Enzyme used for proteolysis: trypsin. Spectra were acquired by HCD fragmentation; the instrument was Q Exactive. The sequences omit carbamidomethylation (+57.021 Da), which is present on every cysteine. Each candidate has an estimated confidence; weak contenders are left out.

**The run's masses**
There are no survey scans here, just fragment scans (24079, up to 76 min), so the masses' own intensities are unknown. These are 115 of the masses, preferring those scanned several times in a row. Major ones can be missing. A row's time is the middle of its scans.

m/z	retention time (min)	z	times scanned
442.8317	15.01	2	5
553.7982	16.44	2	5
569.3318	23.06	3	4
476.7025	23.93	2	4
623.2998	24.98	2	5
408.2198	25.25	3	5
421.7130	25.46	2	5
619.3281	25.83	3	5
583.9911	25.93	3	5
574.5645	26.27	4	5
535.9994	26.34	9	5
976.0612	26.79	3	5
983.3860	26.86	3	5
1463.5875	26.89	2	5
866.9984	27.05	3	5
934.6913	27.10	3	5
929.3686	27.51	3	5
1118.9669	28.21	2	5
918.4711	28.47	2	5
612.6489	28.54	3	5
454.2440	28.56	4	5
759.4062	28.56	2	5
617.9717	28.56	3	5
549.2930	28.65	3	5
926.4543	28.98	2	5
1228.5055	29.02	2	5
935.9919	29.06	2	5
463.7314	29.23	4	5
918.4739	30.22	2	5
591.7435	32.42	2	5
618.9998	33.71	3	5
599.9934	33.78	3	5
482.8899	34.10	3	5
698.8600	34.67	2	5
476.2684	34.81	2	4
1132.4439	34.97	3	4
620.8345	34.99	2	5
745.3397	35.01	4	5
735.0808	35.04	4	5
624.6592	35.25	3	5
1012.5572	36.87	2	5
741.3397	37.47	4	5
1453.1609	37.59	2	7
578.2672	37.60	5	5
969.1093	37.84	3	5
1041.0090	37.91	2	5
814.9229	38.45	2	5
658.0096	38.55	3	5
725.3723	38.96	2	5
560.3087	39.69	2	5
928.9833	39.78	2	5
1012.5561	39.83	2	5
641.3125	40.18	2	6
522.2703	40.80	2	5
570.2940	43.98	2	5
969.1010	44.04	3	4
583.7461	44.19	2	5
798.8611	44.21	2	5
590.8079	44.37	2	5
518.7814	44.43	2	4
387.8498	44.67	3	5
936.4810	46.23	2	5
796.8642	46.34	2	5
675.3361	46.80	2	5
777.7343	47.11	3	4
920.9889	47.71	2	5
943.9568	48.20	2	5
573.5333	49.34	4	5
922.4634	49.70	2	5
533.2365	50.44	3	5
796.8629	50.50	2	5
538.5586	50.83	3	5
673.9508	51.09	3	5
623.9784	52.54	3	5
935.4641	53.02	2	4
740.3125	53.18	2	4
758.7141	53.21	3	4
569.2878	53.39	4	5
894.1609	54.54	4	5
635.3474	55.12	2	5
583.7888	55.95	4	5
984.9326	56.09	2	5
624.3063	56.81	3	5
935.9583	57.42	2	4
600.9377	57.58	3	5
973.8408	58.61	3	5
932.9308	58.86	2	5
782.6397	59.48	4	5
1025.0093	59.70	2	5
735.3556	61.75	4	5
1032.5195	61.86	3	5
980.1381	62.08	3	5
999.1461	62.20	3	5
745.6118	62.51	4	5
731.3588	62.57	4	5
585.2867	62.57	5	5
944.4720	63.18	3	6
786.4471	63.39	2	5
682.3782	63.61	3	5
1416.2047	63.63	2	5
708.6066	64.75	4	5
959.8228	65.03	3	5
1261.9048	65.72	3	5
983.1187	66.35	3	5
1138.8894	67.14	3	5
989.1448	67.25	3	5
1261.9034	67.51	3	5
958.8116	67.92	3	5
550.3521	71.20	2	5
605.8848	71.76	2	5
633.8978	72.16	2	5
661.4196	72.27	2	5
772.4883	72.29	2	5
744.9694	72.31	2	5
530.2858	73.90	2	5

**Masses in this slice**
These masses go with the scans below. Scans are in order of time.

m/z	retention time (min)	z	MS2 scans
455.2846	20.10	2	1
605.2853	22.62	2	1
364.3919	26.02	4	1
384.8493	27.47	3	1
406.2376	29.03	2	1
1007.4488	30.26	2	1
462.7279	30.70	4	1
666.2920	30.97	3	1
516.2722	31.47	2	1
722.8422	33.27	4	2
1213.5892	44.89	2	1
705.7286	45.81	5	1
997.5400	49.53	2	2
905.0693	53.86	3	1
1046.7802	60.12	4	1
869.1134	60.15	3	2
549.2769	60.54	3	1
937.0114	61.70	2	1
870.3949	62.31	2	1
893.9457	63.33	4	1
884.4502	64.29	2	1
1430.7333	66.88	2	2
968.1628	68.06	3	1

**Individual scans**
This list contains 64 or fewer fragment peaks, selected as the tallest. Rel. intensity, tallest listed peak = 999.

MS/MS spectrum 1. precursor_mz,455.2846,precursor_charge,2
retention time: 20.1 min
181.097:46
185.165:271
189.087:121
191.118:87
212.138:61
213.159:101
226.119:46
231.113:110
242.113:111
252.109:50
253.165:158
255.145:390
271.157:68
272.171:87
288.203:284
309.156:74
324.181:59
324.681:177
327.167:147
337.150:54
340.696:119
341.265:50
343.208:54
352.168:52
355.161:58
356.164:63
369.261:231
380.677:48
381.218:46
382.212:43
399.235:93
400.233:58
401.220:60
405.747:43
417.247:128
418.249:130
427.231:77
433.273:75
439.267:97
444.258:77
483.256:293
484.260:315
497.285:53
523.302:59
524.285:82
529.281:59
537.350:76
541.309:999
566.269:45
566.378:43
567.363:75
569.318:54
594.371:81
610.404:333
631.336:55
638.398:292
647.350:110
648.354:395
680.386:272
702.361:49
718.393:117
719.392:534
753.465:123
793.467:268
Explained peaks: 272.171 -> y_2 | 343.208 -> y_3 | 444.258 -> y_4 | 541.309 -> y_5 | 271.157 -> y_5 2+ | 405.747 -> y_7 2+ | 213.159 -> b_2 | 369.261 -> b_3 | 567.363 -> b_5 | 638.398 -> b_6 | 255.145 -> y_2-NH3 | 427.231 -> y_4-NH3 | 523.302 -> y_5-H2O | 524.285 -> y_5-NH3 | 680.386 -> y_6-NH3 | 340.696 -> y_6-NH3 2+ | 793.467 -> y_7-NH3 | 185.165 -> a_2 | 341.265 -> a_3 | 610.404 -> a_6
Best match: VLRPTAPR
Posterior probability: 99%

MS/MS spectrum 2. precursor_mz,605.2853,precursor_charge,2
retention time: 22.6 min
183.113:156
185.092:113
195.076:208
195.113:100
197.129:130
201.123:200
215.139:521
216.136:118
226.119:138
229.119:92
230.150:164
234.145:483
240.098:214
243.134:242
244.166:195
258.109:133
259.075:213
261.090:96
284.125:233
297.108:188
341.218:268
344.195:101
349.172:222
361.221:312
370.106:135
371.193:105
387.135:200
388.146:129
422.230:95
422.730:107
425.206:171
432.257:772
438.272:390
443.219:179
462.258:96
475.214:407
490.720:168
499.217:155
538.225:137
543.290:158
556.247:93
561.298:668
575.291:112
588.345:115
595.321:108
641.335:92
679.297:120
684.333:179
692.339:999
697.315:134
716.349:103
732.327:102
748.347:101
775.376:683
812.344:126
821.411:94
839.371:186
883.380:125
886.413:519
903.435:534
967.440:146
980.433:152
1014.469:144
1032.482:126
Explained peaks: 361.221 -> y_3 | 432.257 -> y_4 | 561.298 -> y_5 | 692.339 -> y_6 | 839.371 -> y_7 | 967.440 -> y_8 | 243.134 -> b_2 | 371.193 -> b_3 | 344.195 -> y_3-NH3 | 543.290 -> y_5-H2O | 775.376 -> y_7-CH4SO | 903.435 -> y_8-CH4SO | 475.214 -> y_8-H2O 2+ | 1032.482 -> y_9-CH4SO | 215.139 -> a_2
Best match: LEQM(+15.99)MEASVR
Posterior probability: 98%

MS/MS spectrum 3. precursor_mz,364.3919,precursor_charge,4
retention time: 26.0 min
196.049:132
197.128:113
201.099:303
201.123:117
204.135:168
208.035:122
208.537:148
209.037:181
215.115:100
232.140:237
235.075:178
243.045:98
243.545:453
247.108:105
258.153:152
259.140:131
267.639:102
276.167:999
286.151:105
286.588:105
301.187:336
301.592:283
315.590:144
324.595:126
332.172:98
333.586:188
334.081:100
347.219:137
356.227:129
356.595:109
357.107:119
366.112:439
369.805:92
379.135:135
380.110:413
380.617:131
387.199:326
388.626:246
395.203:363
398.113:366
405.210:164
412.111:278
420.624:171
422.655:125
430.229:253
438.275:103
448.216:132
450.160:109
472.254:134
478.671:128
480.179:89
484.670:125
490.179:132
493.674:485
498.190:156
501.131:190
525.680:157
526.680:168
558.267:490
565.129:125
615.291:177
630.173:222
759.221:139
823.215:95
Explained peaks: 276.167 -> y_2 | 405.210 -> y_3 | 235.075 -> b_2 | 565.129 -> b_4 | 823.215 -> b_6 | 259.140 -> y_2-NH3 | 387.199 -> y_3-H2O | 501.131 -> b_4-CH4SO | 630.173 -> b_5-CH4SO | 759.221 -> b_6-CH4SO
Best match: SM(+15.99)YEEEINETR with a calcium ion in place of two protons (+37.947 Da); the site is not settled
Posterior probability: 90%

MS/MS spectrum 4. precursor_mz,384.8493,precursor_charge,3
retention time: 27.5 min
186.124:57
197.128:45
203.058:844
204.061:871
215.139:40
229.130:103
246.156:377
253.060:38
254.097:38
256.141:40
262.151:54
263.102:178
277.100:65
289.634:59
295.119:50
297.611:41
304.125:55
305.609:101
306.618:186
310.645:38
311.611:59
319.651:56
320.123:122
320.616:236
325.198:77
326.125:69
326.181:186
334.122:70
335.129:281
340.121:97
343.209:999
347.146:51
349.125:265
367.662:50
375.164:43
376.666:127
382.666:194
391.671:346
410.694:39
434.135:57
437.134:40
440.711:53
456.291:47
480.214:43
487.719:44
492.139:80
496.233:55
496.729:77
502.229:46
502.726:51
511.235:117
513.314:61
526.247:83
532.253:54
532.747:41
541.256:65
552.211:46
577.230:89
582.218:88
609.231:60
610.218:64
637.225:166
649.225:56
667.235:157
Explained peaks: 246.156 -> y_2 | 343.209 -> y_3 | 456.291 -> y_4 | 513.314 -> y_5 | 440.711 -> y_8 2+ | 541.256 -> y_10 2+ | 229.130 -> y_2-NH3 | 325.198 -> y_3-H2O | 326.181 -> y_3-NH3 | 375.164 -> y_7-H2O 2+ | 532.253 -> y_10-H2O 2+
Best match: ASNLESGIPAR plus a calcium ion in place of two protons (+37.947 Da), site not determined
Posterior probability: 90%

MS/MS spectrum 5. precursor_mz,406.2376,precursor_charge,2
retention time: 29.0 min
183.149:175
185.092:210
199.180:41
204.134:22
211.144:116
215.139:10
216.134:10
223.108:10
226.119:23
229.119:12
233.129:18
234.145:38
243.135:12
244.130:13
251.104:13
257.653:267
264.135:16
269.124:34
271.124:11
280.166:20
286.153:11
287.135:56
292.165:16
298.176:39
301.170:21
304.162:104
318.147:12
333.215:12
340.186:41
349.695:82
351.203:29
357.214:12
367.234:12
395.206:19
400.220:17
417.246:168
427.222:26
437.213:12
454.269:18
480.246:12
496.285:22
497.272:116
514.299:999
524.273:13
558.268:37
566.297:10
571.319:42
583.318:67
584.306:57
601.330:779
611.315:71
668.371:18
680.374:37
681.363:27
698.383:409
Explained peaks: 304.162 -> y_2 | 417.246 -> y_3 | 514.299 -> y_4 | 257.653 -> y_4 2+ | 601.330 -> y_5 | 301.170 -> y_5 2+ | 698.383 -> y_6 | 349.695 -> y_6 2+ | 211.144 -> b_2 | 298.176 -> b_3 | 286.153 -> y_2-H2O | 287.135 -> y_2-NH3 | 400.220 -> y_3-NH3 | 496.285 -> y_4-H2O | 497.272 -> y_4-NH3 | 583.318 -> y_5-H2O | 584.306 -> y_5-NH3 | 292.165 -> y_5-H2O 2+ | 680.374 -> y_6-H2O | 681.363 -> y_6-NH3 | 280.166 -> b_3-H2O | 183.149 -> a_2 | 185.092 -> internal PS | 215.139 -> internal IE-CO | 243.135 -> internal IE | 340.186 -> internal PIE | 427.222 -> internal SPIE | 524.273 -> internal PSPIE
Best match: LPSPIER
Posterior probability: 99%

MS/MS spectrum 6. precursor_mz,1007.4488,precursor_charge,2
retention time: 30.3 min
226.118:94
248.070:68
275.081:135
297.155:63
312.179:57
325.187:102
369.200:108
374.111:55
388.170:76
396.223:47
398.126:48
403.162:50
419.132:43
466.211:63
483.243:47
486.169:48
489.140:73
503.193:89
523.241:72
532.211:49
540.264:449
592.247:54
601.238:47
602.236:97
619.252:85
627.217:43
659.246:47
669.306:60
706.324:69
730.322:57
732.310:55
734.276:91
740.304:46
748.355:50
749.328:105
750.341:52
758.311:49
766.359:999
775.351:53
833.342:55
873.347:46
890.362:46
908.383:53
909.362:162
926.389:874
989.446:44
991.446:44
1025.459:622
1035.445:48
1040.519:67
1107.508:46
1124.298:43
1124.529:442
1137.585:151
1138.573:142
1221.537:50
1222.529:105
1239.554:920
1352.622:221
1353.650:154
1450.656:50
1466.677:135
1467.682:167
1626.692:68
Explained peaks: 312.179 -> y_2 | 369.200 -> y_3 | 483.243 -> y_4 | 540.264 -> y_5 | 669.306 -> y_6 | 766.359 -> y_7 | 926.389 -> y_8 | 1025.459 -> y_9 | 1124.529 -> y_10 | 1239.554 -> y_11 | 1352.622 -> y_12 | 1466.677 -> y_13 | 1626.692 -> y_14 | 890.362 -> b_9 | 989.446 -> b_10 | 466.211 -> y_4-NH3 | 523.241 -> y_5-NH3 | 748.355 -> y_7-H2O | 749.328 -> y_7-NH3 | 908.383 -> y_8-H2O | 909.362 -> y_8-NH3 | 1107.508 -> y_10-NH3 | 1221.537 -> y_11-H2O | 1222.529 -> y_11-NH3 | 226.118 -> b_3-H2O | 758.311 -> b_8-NH3 | 873.347 -> b_9-NH3 | 248.070 -> internal SC | 275.081 -> internal CN | 419.132 -> internal GSCN | 503.193 -> internal CNID | 592.247 -> internal PEGNGH | 1467.682 -> y_13 isotope
Best match: GVSGSCNIDVVCPEGNGHR
Posterior probability: 99%

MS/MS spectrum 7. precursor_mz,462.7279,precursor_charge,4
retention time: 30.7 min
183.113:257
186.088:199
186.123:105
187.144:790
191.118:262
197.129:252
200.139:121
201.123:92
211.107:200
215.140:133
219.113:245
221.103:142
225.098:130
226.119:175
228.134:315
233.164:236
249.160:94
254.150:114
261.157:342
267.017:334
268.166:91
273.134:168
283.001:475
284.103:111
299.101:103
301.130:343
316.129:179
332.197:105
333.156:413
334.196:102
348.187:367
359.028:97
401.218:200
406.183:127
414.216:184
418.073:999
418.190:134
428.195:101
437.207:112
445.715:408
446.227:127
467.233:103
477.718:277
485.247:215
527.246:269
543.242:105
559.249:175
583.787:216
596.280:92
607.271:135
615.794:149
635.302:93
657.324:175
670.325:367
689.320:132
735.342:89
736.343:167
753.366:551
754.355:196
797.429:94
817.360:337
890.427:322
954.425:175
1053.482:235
Explained peaks: 261.157 -> y_2 | 348.187 -> y_3 | 485.247 -> y_4 | 670.325 -> y_6 | 817.360 -> y_7 | 954.425 -> y_8 | 477.718 -> y_8 2+ | 559.249 -> y_9 2+ | 615.794 -> y_10 2+ | 689.320 -> y_11 2+ | 467.233 -> y_4-H2O | 596.280 -> y_5-NH3 | 753.366 -> y_7-CH4SO | 890.427 -> y_8-CH4SO | 445.715 -> y_8-CH4SO 2+ | 1053.482 -> y_9-CH4SO | 527.246 -> y_9-CH4SO 2+ | 583.787 -> y_10-CH4SO 2+ | 607.271 -> y_10-NH3 2+ | 657.324 -> y_11-CH4SO 2+ | 268.166 -> b_3-H2O | 332.197 -> internal AFL | 333.156 -> internal NAF | 414.216 -> internal LYH
Best match: ATLNAFLYHM(+15.99)GQHSNK
Posterior probability: 99%

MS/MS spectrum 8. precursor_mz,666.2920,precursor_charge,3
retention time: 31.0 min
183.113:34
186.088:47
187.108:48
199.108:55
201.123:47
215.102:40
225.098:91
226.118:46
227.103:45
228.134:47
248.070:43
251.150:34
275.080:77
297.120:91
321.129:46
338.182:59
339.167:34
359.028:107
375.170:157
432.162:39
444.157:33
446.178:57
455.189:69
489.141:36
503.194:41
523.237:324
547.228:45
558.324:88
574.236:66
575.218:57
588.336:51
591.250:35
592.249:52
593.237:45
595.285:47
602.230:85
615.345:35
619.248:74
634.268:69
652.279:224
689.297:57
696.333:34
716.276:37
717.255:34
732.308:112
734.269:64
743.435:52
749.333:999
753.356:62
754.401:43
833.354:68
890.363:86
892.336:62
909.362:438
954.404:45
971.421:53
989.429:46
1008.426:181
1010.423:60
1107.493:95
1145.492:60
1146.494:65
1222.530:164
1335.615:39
Explained peaks: 523.237 -> y_5 | 652.279 -> y_6 | 749.333 -> y_7 | 375.170 -> y_7 2+ | 909.362 -> y_8 | 455.189 -> y_8 2+ | 1008.426 -> y_9 | 1107.493 -> y_10 | 1222.530 -> y_11 | 1335.615 -> y_12 | 890.363 -> b_9 | 989.429 -> b_10 | 225.098 -> y_4-NH3 2+ | 634.268 -> y_6-H2O | 732.308 -> y_7-NH3 | 892.336 -> y_8-NH3 | 446.178 -> y_8-H2O 2+ | 226.118 -> b_3-H2O | 971.421 -> b_10-H2O | 187.108 -> internal VS | 199.108 -> internal PE-CO | 215.102 -> internal DV | 227.103 -> internal PE | 228.134 -> internal NI | 248.070 -> internal SC | 275.080 -> internal CN | 444.157 -> internal CPEG | 503.194 -> internal CNID | 575.218 -> internal PEGN(-17.03)GH
Best match: GVSGSCNIDVVCPEGN(-17.03)GHR
Posterior probability: 35%
Runners-up: anything else (65%)

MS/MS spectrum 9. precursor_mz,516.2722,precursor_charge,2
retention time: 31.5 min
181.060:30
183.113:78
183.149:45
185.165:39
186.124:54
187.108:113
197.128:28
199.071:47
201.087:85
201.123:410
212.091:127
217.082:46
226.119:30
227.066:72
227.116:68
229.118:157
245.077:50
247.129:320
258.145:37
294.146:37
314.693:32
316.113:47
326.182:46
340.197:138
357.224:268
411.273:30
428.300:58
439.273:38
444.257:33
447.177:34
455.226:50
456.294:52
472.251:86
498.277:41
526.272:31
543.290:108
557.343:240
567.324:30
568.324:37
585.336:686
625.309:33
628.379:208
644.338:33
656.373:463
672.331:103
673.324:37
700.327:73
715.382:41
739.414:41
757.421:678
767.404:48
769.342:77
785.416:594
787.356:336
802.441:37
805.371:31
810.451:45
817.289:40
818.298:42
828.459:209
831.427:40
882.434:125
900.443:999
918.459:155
Explained peaks: 247.129 -> y_2 | 831.427 -> y_7 | 918.459 -> y_8 | 201.123 -> b_2 | 357.224 -> b_3 | 456.294 -> b_4 | 585.336 -> b_5 | 656.373 -> b_6 | 785.416 -> b_7 | 900.443 -> b_8 | 229.118 -> y_2-H2O | 183.113 -> b_2-H2O | 340.197 -> b_3-NH3 | 567.324 -> b_5-H2O | 767.404 -> b_7-H2O | 882.434 -> b_8-H2O | 428.300 -> a_4 | 557.343 -> a_5 | 628.379 -> a_6 | 757.421 -> a_7 | 201.087 -> internal EA | 217.082 -> internal ED-CO | 227.066 -> internal ED-H2O | 245.077 -> internal ED | 316.113 -> internal AED | 472.251 -> internal SRVE
Best match: ISRVEAEDL
Posterior probability: 99%

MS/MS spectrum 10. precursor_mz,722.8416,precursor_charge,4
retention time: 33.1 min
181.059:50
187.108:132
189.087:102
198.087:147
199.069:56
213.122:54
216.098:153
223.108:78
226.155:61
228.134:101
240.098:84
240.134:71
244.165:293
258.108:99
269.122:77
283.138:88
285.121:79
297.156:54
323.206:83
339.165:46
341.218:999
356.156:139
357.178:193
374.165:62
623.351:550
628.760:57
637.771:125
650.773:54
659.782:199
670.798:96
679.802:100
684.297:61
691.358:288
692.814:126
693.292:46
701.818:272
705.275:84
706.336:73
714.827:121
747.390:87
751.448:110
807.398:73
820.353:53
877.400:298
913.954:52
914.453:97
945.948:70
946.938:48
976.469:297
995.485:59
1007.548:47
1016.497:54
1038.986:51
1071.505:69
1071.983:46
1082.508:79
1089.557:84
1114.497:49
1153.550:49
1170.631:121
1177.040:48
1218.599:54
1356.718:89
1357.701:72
Explained peaks: 244.165 -> y_2 | 341.218 -> y_3 | 623.351 -> y_6 | 751.448 -> y_7 | 1007.548 -> y_9 | 1170.631 -> y_10 | 1356.718 -> y_11 | 747.390 -> y_12 2+ | 945.948 -> y_15 2+ | 1114.497 -> y_18 2+ | 374.165 -> b_4 | 226.155 -> y_2-H2O | 323.206 -> y_3-H2O | 913.954 -> y_15-CH4SO 2+ | 1082.508 -> y_18-CH4SO 2+ | 269.122 -> b_3-H2O | 356.156 -> b_4-H2O | 283.138 -> internal PGQ | 914.453 -> y_15-CH4SO 2+ isotope
Best match: ASQSVSTSSYSYM(+15.99)HWYQQKPGQPPK
Posterior probability: 90%

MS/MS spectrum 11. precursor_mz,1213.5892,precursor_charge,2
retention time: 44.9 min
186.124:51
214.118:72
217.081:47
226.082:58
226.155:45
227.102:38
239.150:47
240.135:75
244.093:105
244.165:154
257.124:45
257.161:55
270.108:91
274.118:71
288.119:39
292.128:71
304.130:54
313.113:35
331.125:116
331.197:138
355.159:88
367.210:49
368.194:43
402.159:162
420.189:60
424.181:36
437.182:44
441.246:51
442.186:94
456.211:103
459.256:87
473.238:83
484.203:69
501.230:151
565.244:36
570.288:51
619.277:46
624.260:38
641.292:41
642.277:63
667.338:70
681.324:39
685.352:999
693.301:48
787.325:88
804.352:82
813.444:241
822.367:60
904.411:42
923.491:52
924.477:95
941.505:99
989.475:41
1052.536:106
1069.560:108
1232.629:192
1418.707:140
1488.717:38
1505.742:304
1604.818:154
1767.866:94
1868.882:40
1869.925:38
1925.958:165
Explained peaks: 244.165 -> y_2 | 331.197 -> y_3 | 459.256 -> y_4 | 685.352 -> y_6 | 813.444 -> y_7 | 941.505 -> y_8 | 1069.560 -> y_9 | 1232.629 -> y_10 | 1418.707 -> y_11 | 1505.742 -> y_12 | 1604.818 -> y_13 | 1767.866 -> y_14 | 1925.958 -> y_16 | 288.119 -> b_3 | 402.159 -> b_4 | 501.230 -> b_5 | 822.367 -> b_8 | 226.155 -> y_2-H2O | 441.246 -> y_4-H2O | 570.288 -> y_5-H2O | 667.338 -> y_6-H2O | 923.491 -> y_8-H2O | 924.477 -> y_8-NH3 | 1052.536 -> y_9-NH3 | 1488.717 -> y_12-NH3 | 270.108 -> b_3-H2O | 484.203 -> b_5-NH3 | 641.292 -> b_7-H2O | 642.277 -> b_7-NH3 | 804.352 -> b_8-H2O | 904.411 -> b_9-NH3 | 473.238 -> a_5 | 186.124 -> internal NV-CO | 214.118 -> internal NV | 217.081 -> internal SE | 226.082 -> internal EN-H2O | 227.102 -> internal PE | 244.093 -> internal EN | 257.124 -> internal QQ | 257.161 -> internal QK | 274.118 -> internal SW | 292.128 -> internal YQ | 313.113 -> internal SEN-H2O | 331.125 -> internal SEN | 355.159 -> internal PEQ | 420.189 -> internal YQQ | 437.182 -> internal SWY | 565.244 -> internal SWYQ
Best match: ASENVGTYVSWYQQKPEQSPK
Posterior probability: 99%

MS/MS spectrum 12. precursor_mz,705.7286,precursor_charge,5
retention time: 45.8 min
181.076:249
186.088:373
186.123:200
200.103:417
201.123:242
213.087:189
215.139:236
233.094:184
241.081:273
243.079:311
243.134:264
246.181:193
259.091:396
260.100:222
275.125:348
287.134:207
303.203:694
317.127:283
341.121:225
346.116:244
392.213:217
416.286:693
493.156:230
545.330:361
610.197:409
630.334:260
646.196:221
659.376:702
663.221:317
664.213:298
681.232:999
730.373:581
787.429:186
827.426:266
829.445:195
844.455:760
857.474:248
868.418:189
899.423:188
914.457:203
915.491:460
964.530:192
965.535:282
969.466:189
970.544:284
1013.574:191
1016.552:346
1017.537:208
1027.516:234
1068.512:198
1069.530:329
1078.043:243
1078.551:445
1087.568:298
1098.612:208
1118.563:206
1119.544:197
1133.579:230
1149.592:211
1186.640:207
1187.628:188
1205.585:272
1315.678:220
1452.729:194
Explained peaks: 246.181 -> y_2 | 303.203 -> y_3 | 416.286 -> y_4 | 545.330 -> y_5 | 659.376 -> y_6 | 787.429 -> y_7 | 844.455 -> y_8 | 915.491 -> y_9 | 1016.552 -> y_10 | 1087.568 -> y_11 | 1186.640 -> y_12 | 1315.678 -> y_13 | 1452.729 -> y_14 | 610.197 -> b_5 | 681.232 -> b_6 | 827.426 -> y_8-NH3 | 969.466 -> y_18-NH3 2+ | 663.221 -> b_6-H2O | 664.213 -> b_6-NH3 | 186.088 -> internal NA | 215.139 -> internal IE-CO | 243.134 -> internal IE | 275.125 -> internal HH | 317.127 -> internal NAM | 346.116 -> internal CNA | 493.156 -> internal M(+15.99)CNA
Best match: TSM(+15.99)CNAMEDMGLVIEVHHHEVATAGQNEIGVK isolated at M+1
Posterior probability: 90%

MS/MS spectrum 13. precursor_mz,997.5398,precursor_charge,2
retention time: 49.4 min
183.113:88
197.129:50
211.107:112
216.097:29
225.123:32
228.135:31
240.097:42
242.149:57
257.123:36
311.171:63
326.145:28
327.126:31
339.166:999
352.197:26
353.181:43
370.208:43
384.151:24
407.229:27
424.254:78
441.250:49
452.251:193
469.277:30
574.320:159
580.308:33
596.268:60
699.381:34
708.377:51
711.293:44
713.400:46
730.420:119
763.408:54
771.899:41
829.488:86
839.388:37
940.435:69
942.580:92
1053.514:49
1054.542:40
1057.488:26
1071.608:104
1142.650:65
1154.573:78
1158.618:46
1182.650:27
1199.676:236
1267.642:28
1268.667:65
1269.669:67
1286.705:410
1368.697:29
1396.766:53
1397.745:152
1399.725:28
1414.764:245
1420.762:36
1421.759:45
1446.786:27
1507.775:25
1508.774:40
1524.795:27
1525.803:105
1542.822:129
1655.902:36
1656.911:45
Explained peaks: 574.320 -> y_6 | 730.420 -> y_7 | 829.488 -> y_8 | 942.580 -> y_9 | 1071.608 -> y_10 | 1142.650 -> y_11 | 1199.676 -> y_12 | 1286.705 -> y_13 | 1414.764 -> y_14 | 1542.822 -> y_15 | 1655.902 -> y_16 | 211.107 -> b_2 | 339.166 -> b_3 | 452.251 -> b_4 | 580.308 -> b_5 | 1420.762 -> b_13 | 713.400 -> y_7-NH3 | 1182.650 -> y_12-NH3 | 1269.669 -> y_13-NH3 | 1396.766 -> y_14-H2O | 1397.745 -> y_14-NH3 | 1525.803 -> y_15-NH3 | 763.408 -> y_15-NH3 2+ | 183.113 -> a_2 | 311.171 -> a_3 | 424.254 -> a_4 | 216.097 -> internal QS | 228.135 -> internal VQ | 242.149 -> internal QL | 257.123 -> internal QQ | 370.208 -> internal QLQ | 469.277 -> internal VQLQ | 1421.759 -> b_13 isotope | 1656.911 -> y_16 isotope
Best match: (-17.03)-QVQLQQSGAELVRPGSSVK
Posterior probability: 99%

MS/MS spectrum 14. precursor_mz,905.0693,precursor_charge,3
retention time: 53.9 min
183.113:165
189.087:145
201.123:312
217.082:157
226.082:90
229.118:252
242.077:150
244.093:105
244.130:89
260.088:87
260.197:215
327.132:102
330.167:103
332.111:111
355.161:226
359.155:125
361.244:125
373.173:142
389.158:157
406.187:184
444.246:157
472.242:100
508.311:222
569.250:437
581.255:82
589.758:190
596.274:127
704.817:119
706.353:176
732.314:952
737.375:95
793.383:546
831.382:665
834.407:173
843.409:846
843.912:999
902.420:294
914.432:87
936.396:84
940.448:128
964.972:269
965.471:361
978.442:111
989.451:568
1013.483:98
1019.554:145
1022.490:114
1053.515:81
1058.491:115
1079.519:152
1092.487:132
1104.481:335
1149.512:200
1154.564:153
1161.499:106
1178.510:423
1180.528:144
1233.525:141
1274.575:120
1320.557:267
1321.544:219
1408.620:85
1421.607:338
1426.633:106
Explained peaks: 406.187 -> y_3 | 569.250 -> y_4 | 732.314 -> y_5 | 831.382 -> y_6 | 902.420 -> y_7 | 989.451 -> y_8 | 1104.481 -> y_9 | 1233.525 -> y_10 | 1320.557 -> y_11 | 1421.607 -> y_12 | 978.442 -> b_9 | 1092.487 -> b_10 | 389.158 -> y_3-NH3 | 244.093 -> b_3-H2O | 1161.499 -> b_11-H2O | 581.255 -> b_11-H2O 2+ | 1274.575 -> b_12-H2O | 332.111 -> internal SED | 373.173 -> internal DSAV
Best match: SSSTAYMHLNSLTSEDSAVYYCAR
Posterior probability: 99%

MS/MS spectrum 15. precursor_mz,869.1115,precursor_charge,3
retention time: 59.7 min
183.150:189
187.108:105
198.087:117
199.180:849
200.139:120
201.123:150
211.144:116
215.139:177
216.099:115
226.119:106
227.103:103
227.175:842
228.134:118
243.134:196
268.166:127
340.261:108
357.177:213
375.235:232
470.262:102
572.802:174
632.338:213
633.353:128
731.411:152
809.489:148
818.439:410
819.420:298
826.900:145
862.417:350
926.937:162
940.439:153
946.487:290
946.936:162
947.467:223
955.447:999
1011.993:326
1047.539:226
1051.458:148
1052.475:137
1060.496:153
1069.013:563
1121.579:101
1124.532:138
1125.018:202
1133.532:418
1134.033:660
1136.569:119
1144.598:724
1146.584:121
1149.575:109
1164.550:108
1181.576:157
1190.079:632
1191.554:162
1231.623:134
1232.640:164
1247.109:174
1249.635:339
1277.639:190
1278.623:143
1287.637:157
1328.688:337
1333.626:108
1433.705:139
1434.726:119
Explained peaks: none
Best match: no confident match

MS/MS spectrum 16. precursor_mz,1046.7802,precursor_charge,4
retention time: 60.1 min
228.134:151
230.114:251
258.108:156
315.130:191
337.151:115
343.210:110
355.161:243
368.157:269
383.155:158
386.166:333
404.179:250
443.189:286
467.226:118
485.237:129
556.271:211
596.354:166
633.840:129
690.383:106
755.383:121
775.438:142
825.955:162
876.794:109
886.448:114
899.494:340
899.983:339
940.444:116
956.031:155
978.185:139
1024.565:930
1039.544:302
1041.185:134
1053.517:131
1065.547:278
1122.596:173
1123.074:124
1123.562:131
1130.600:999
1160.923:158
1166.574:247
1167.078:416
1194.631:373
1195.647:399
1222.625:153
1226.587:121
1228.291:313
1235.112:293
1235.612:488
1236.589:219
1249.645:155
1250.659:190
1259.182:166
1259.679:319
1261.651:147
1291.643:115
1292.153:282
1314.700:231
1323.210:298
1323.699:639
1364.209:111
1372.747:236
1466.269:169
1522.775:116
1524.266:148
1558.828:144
Explained peaks: 343.210 -> y_3 | 596.354 -> y_6 | 633.840 -> y_13 2+ | 690.383 -> y_14 2+ | 775.438 -> y_16 2+ | 825.955 -> y_17 2+ | 899.494 -> y_18 2+ | 956.031 -> y_19 2+ | 1024.565 -> y_20 2+ | 1130.600 -> y_22 2+ | 1194.631 -> y_23 2+ | 1259.182 -> y_24 2+ | 1323.210 -> y_25 2+ | 1372.747 -> y_26 2+ | 1522.775 -> y_28 2+ | 404.179 -> b_5 | 1249.645 -> y_13-NH3 | 1250.659 -> y_24-NH3 2+ | 1314.700 -> y_25-NH3 2+ | 1364.209 -> y_26-NH3 2+ | 258.108 -> b_3-H2O | 315.130 -> b_4-H2O | 386.166 -> b_5-H2O | 485.237 -> b_6-H2O | 228.134 -> internal VQ | 230.114 -> internal TGA | 1259.679 -> y_24 2+ isotope
Best match: SSTGAVTTSNYANWVQEKPDHLFTGLIGGTNNRAPGVPAR
Posterior probability: 90%

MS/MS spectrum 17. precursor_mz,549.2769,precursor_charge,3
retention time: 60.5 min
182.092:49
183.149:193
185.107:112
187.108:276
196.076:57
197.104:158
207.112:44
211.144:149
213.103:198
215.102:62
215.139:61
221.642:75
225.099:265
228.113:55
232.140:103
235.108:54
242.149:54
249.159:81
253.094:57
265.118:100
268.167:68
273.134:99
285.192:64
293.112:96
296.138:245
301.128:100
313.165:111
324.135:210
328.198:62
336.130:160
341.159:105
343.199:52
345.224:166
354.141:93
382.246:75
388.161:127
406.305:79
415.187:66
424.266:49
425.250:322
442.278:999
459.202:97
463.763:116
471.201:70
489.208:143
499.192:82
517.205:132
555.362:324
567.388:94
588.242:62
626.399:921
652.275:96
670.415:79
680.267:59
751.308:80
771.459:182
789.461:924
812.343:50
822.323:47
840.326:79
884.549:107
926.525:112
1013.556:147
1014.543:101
Explained peaks: 232.140 -> y_2 | 345.224 -> y_3 | 442.278 -> y_4 | 221.642 -> y_4 2+ | 555.362 -> y_5 | 626.399 -> y_6 | 789.461 -> y_7 | 926.525 -> y_8 | 463.763 -> y_8 2+ | 1013.556 -> y_9 | 341.159 -> b_2 | 328.198 -> y_3-NH3 | 424.266 -> y_4-H2O | 425.250 -> y_4-NH3 | 324.135 -> b_2-NH3 | 840.326 -> b_6-NH3 | 313.165 -> a_2 | 183.149 -> internal LP-CO | 197.104 -> internal SH-CO | 207.112 -> internal YA-CO | 211.144 -> internal LP | 225.099 -> internal SH | 235.108 -> internal YA | 265.118 -> internal YE-CO | 268.167 -> internal PLG | 273.134 -> internal HY-CO | 293.112 -> internal YE | 301.128 -> internal HY | 336.130 -> internal ESH-H2O | 354.141 -> internal ESH | 388.161 -> internal SHY | 459.202 -> internal SHYA | 517.205 -> internal YESH
Best match: (+26.02)-QWYESHYALPLGR
Posterior probability: 85%
Runners-up: anything else (15%)

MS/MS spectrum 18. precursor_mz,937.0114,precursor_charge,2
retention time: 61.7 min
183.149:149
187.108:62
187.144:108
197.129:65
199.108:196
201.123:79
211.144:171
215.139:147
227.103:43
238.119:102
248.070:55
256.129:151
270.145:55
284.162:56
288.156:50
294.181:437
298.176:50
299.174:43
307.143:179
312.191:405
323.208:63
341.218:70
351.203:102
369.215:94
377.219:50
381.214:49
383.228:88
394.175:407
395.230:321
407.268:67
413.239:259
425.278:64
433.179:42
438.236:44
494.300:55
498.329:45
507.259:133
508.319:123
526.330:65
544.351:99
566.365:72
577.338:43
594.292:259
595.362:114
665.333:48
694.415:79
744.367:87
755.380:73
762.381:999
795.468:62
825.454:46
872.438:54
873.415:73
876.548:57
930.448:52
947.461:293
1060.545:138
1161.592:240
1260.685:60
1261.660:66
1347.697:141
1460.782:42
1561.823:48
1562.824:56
Explained peaks: 307.143 -> y_2 | 394.175 -> y_3 | 507.259 -> y_4 | 594.292 -> y_5 | 665.333 -> y_6 | 762.381 -> y_7 | 947.461 -> y_9 | 1060.545 -> y_10 | 1161.592 -> y_11 | 1347.697 -> y_13 | 1460.782 -> y_14 | 1561.823 -> y_15 | 199.108 -> b_2 | 312.191 -> b_3 | 413.239 -> b_4 | 744.367 -> y_7-H2O | 872.438 -> y_8-H2O | 873.415 -> y_8-NH3 | 294.181 -> b_3-H2O | 395.230 -> b_4-H2O | 694.415 -> b_7-H2O | 795.468 -> b_8-H2O | 183.149 -> internal PL-CO | 187.108 -> internal SV | 187.144 -> internal LT-CO | 197.129 -> internal LT-H2O | 201.123 -> internal LS | 211.144 -> internal PL | 215.139 -> internal LT | 238.119 -> internal PAS-H2O | 248.070 -> internal SC | 256.129 -> internal PAS | 270.145 -> internal SVT-H2O | 288.156 -> internal SVT | 299.174 -> internal IGQ | 369.215 -> internal PASI | 425.278 -> internal PLTL | 1562.824 -> y_15 isotope
Best match: TPLTLSVTIGQPASISCK
Posterior probability: 99%

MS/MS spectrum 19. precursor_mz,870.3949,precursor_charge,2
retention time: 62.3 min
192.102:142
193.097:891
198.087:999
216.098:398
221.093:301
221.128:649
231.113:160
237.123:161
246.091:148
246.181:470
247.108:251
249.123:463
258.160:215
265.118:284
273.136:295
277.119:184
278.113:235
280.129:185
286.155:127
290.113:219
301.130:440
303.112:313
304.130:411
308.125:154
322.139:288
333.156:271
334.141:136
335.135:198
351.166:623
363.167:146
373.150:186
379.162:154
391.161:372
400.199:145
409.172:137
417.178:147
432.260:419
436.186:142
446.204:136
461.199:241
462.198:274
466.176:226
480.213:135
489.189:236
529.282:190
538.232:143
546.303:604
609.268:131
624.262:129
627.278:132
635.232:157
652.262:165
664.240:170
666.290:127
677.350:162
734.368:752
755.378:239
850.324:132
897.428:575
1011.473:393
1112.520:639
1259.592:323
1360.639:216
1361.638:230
Explained peaks: 246.181 -> y_2 | 432.260 -> y_3 | 546.303 -> y_4 | 677.350 -> y_5 | 734.368 -> y_6 | 897.428 -> y_7 | 216.098 -> b_3 | 379.162 -> b_4 | 480.213 -> b_5 | 627.278 -> b_6 | 529.282 -> y_4-NH3 | 198.087 -> b_3-H2O | 462.198 -> b_5-H2O | 609.268 -> b_6-H2O | 351.166 -> a_4 | 290.113 -> internal SGY-H2O | 303.112 -> internal GMN | 304.130 -> internal GYT-H2O | 308.125 -> internal SGY | 322.139 -> internal GYT | 400.199 -> internal NWV | 409.172 -> internal SGYT | 466.176 -> internal YGMN | 489.189 -> internal GMNW
Best match: ASGYTFTDYGMNWVK
Posterior probability: 99%

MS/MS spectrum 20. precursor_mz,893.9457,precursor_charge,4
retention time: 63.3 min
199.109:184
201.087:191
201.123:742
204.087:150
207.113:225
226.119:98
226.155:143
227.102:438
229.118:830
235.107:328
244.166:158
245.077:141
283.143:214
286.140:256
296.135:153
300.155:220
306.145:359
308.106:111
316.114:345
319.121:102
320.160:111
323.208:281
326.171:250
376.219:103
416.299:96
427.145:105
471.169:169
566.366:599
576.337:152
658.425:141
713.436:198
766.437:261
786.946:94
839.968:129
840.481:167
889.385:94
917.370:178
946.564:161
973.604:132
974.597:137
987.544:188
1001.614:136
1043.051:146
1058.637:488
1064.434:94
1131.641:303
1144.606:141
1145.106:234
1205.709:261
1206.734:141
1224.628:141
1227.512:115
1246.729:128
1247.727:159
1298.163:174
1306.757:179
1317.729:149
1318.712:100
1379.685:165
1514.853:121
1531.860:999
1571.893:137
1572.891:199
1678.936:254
Explained peaks: 416.299 -> y_3 | 658.425 -> y_5 | 1001.614 -> y_9 | 1058.637 -> y_10 | 1205.709 -> y_11 | 1306.757 -> y_12 | 1571.893 -> y_14-H2O | 1572.891 -> y_14-H2O isotope
Best match: MEAEDLGIYFCSQTTHVPWTFGGGTKLEIKR isolated at M+1
Posterior probability: 60%
Runners-up: anything else (40%)

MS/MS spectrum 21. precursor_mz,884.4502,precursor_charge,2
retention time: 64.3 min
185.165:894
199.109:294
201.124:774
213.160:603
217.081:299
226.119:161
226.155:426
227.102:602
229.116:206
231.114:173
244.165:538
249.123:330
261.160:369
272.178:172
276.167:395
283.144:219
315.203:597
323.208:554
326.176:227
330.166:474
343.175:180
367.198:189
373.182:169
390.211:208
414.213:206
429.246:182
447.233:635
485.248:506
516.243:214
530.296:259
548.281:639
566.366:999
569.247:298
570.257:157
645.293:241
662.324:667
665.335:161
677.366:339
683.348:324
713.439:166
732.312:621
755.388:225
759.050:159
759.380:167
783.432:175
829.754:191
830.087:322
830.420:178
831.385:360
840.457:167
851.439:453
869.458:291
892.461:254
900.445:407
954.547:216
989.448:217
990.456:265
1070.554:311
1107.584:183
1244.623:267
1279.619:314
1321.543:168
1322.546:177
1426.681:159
Explained peaks: 315.203 -> y_3 | 429.246 -> y_4 | 530.296 -> y_5 | 677.366 -> y_6 | 1107.584 -> y_10 | 1279.619 -> y_12 | 1426.681 -> y_13 | 213.160 -> b_2 | 201.124 -> y_2-NH3 | 185.165 -> a_2 | 330.166 -> internal DTL
Best match: LVEFGDTDTLFTNPAK
Posterior probability: 99%

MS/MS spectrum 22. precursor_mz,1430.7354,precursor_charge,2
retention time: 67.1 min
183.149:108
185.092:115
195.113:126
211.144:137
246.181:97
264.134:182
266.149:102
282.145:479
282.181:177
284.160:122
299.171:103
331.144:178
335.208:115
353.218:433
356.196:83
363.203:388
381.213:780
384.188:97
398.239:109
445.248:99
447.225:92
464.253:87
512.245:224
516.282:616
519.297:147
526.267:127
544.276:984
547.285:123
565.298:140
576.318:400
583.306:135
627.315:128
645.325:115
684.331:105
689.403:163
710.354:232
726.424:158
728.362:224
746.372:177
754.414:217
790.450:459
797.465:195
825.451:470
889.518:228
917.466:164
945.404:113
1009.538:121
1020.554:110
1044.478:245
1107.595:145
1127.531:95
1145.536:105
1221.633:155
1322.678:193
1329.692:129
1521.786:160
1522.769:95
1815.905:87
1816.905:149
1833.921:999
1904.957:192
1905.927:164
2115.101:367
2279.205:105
Explained peaks: 246.181 -> y_2 | 519.297 -> y_4 | 576.318 -> y_5 | 689.403 -> y_6 | 790.450 -> y_7 | 889.518 -> y_8 | 1020.554 -> y_9 | 1107.595 -> y_10 | 1221.633 -> y_11 | 1322.678 -> y_12 | 1521.786 -> y_14 | 1833.921 -> y_18 | 917.466 -> y_18 2+ | 1904.957 -> y_19 | 1009.538 -> y_20 2+ | 2115.101 -> y_21 | 1329.692 -> y_26 2+ | 583.306 -> b_6 | 746.372 -> b_7 | 1815.905 -> y_18-H2O | 1816.905 -> y_18-NH3 | 185.092 -> b_2-H2O | 282.145 -> b_3-H2O | 565.298 -> b_6-H2O | 728.362 -> b_7-H2O | 183.149 -> internal PL-CO | 195.113 -> internal PP | 211.144 -> internal PL | 266.149 -> internal PSV-H2O | 282.181 -> internal PLA | 284.160 -> internal PSV | 331.144 -> internal LGC | 381.213 -> internal PPSV | 384.188 -> internal PGSAA | 445.248 -> internal YPLA | 447.225 -> internal PSVY | 512.245 -> internal PGSAAQ | 544.276 -> internal PPSVY
Best match: TTPPSVYPLAPGSAAQTNSMVTLGCLVK
Posterior probability: 99%

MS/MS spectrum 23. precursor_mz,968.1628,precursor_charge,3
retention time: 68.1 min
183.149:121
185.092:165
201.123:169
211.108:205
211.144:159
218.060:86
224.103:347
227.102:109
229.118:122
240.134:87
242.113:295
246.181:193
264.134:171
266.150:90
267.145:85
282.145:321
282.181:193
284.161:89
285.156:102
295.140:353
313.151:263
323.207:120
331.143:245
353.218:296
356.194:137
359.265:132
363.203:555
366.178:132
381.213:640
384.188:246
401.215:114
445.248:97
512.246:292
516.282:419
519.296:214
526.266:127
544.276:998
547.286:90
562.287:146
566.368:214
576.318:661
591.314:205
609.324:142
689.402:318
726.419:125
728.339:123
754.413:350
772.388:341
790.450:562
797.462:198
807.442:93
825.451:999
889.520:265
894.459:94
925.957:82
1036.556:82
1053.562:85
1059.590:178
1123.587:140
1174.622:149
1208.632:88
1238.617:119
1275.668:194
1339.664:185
Explained peaks: 246.181 -> y_2 | 359.265 -> y_3 | 519.296 -> y_4 | 576.318 -> y_5 | 689.402 -> y_6 | 790.450 -> y_7 | 889.520 -> y_8 | 1036.556 -> y_9 | 1123.587 -> y_10 | 229.118 -> b_2 | 609.324 -> b_6 | 772.388 -> b_7 | 1053.562 -> b_10 | 1059.590 -> y_10-CH4SO | 211.108 -> b_2-H2O | 591.314 -> b_6-H2O | 201.123 -> a_2 | 224.103 -> internal PGS-H2O | 242.113 -> internal PGS | 264.134 -> internal PPS-H2O | 266.150 -> internal PSV-H2O | 282.145 -> internal PPS | 282.181 -> internal PLA | 284.161 -> internal PSV | 313.151 -> internal APGS | 331.143 -> internal LGC | 381.213 -> internal PPSV | 384.188 -> internal PGSAA | 445.248 -> internal YPLA | 512.246 -> internal PGSAAQ | 544.276 -> internal PPSVY
Best match: (+26.02)-TTPPSVYPLAPGSAAQTNSM(+15.99)VTLGCLVK
Posterior probability: 35%
Runners-up: anything else (65%)

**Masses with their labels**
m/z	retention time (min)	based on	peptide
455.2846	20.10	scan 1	VLRPTAPR
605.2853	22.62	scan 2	LEQM(+15.99)MEASVR
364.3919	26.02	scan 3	SM(+15.99)YEEEINETR with a calcium ion in place of two protons (+37.947 Da) (unlocalised)
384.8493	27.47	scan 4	ASNLESGIPAR, carrying a calcium ion in place of two protons (+37.947 Da) at an undetermined site
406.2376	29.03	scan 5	LPSPIER
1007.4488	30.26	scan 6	GVSGSCNIDVVCPEGNGHR
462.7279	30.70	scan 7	ATLNAFLYHM(+15.99)GQHSNK
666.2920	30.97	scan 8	GVSGSCNIDVVCPEGN(-17.03)GHR (only a guess)
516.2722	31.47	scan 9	ISRVEAEDL
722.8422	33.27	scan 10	ASQSVSTSSYSYM(+15.99)HWYQQKPGQPPK
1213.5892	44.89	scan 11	ASENVGTYVSWYQQKPEQSPK
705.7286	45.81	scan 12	TSM(+15.99)CNAMEDMGLVIEVHHHEVATAGQNEIGVK isolated at M+1
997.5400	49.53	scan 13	(-17.03)-QVQLQQSGAELVRPGSSVK
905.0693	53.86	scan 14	SSSTAYMHLNSLTSEDSAVYYCAR
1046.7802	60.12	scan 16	SSTGAVTTSNYANWVQEKPDHLFTGLIGGTNNRAPGVPAR
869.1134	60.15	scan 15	unknown
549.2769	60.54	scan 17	(+26.02)-QWYESHYALPLGR
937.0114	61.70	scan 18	TPLTLSVTIGQPASISCK
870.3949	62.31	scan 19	ASGYTFTDYGMNWVK
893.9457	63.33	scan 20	MEAEDLGIYFCSQTTHVPWTFGGGTKLEIKR isolated at M+1 (uncertain)
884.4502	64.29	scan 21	LVEFGDTDTLFTNPAK
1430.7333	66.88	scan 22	TTPPSVYPLAPGSAAQTNSMVTLGCLVK
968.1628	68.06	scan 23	(+26.02)-TTPPSVYPLAPGSAAQTNSM(+15.99)VTLGCLVK (only a guess)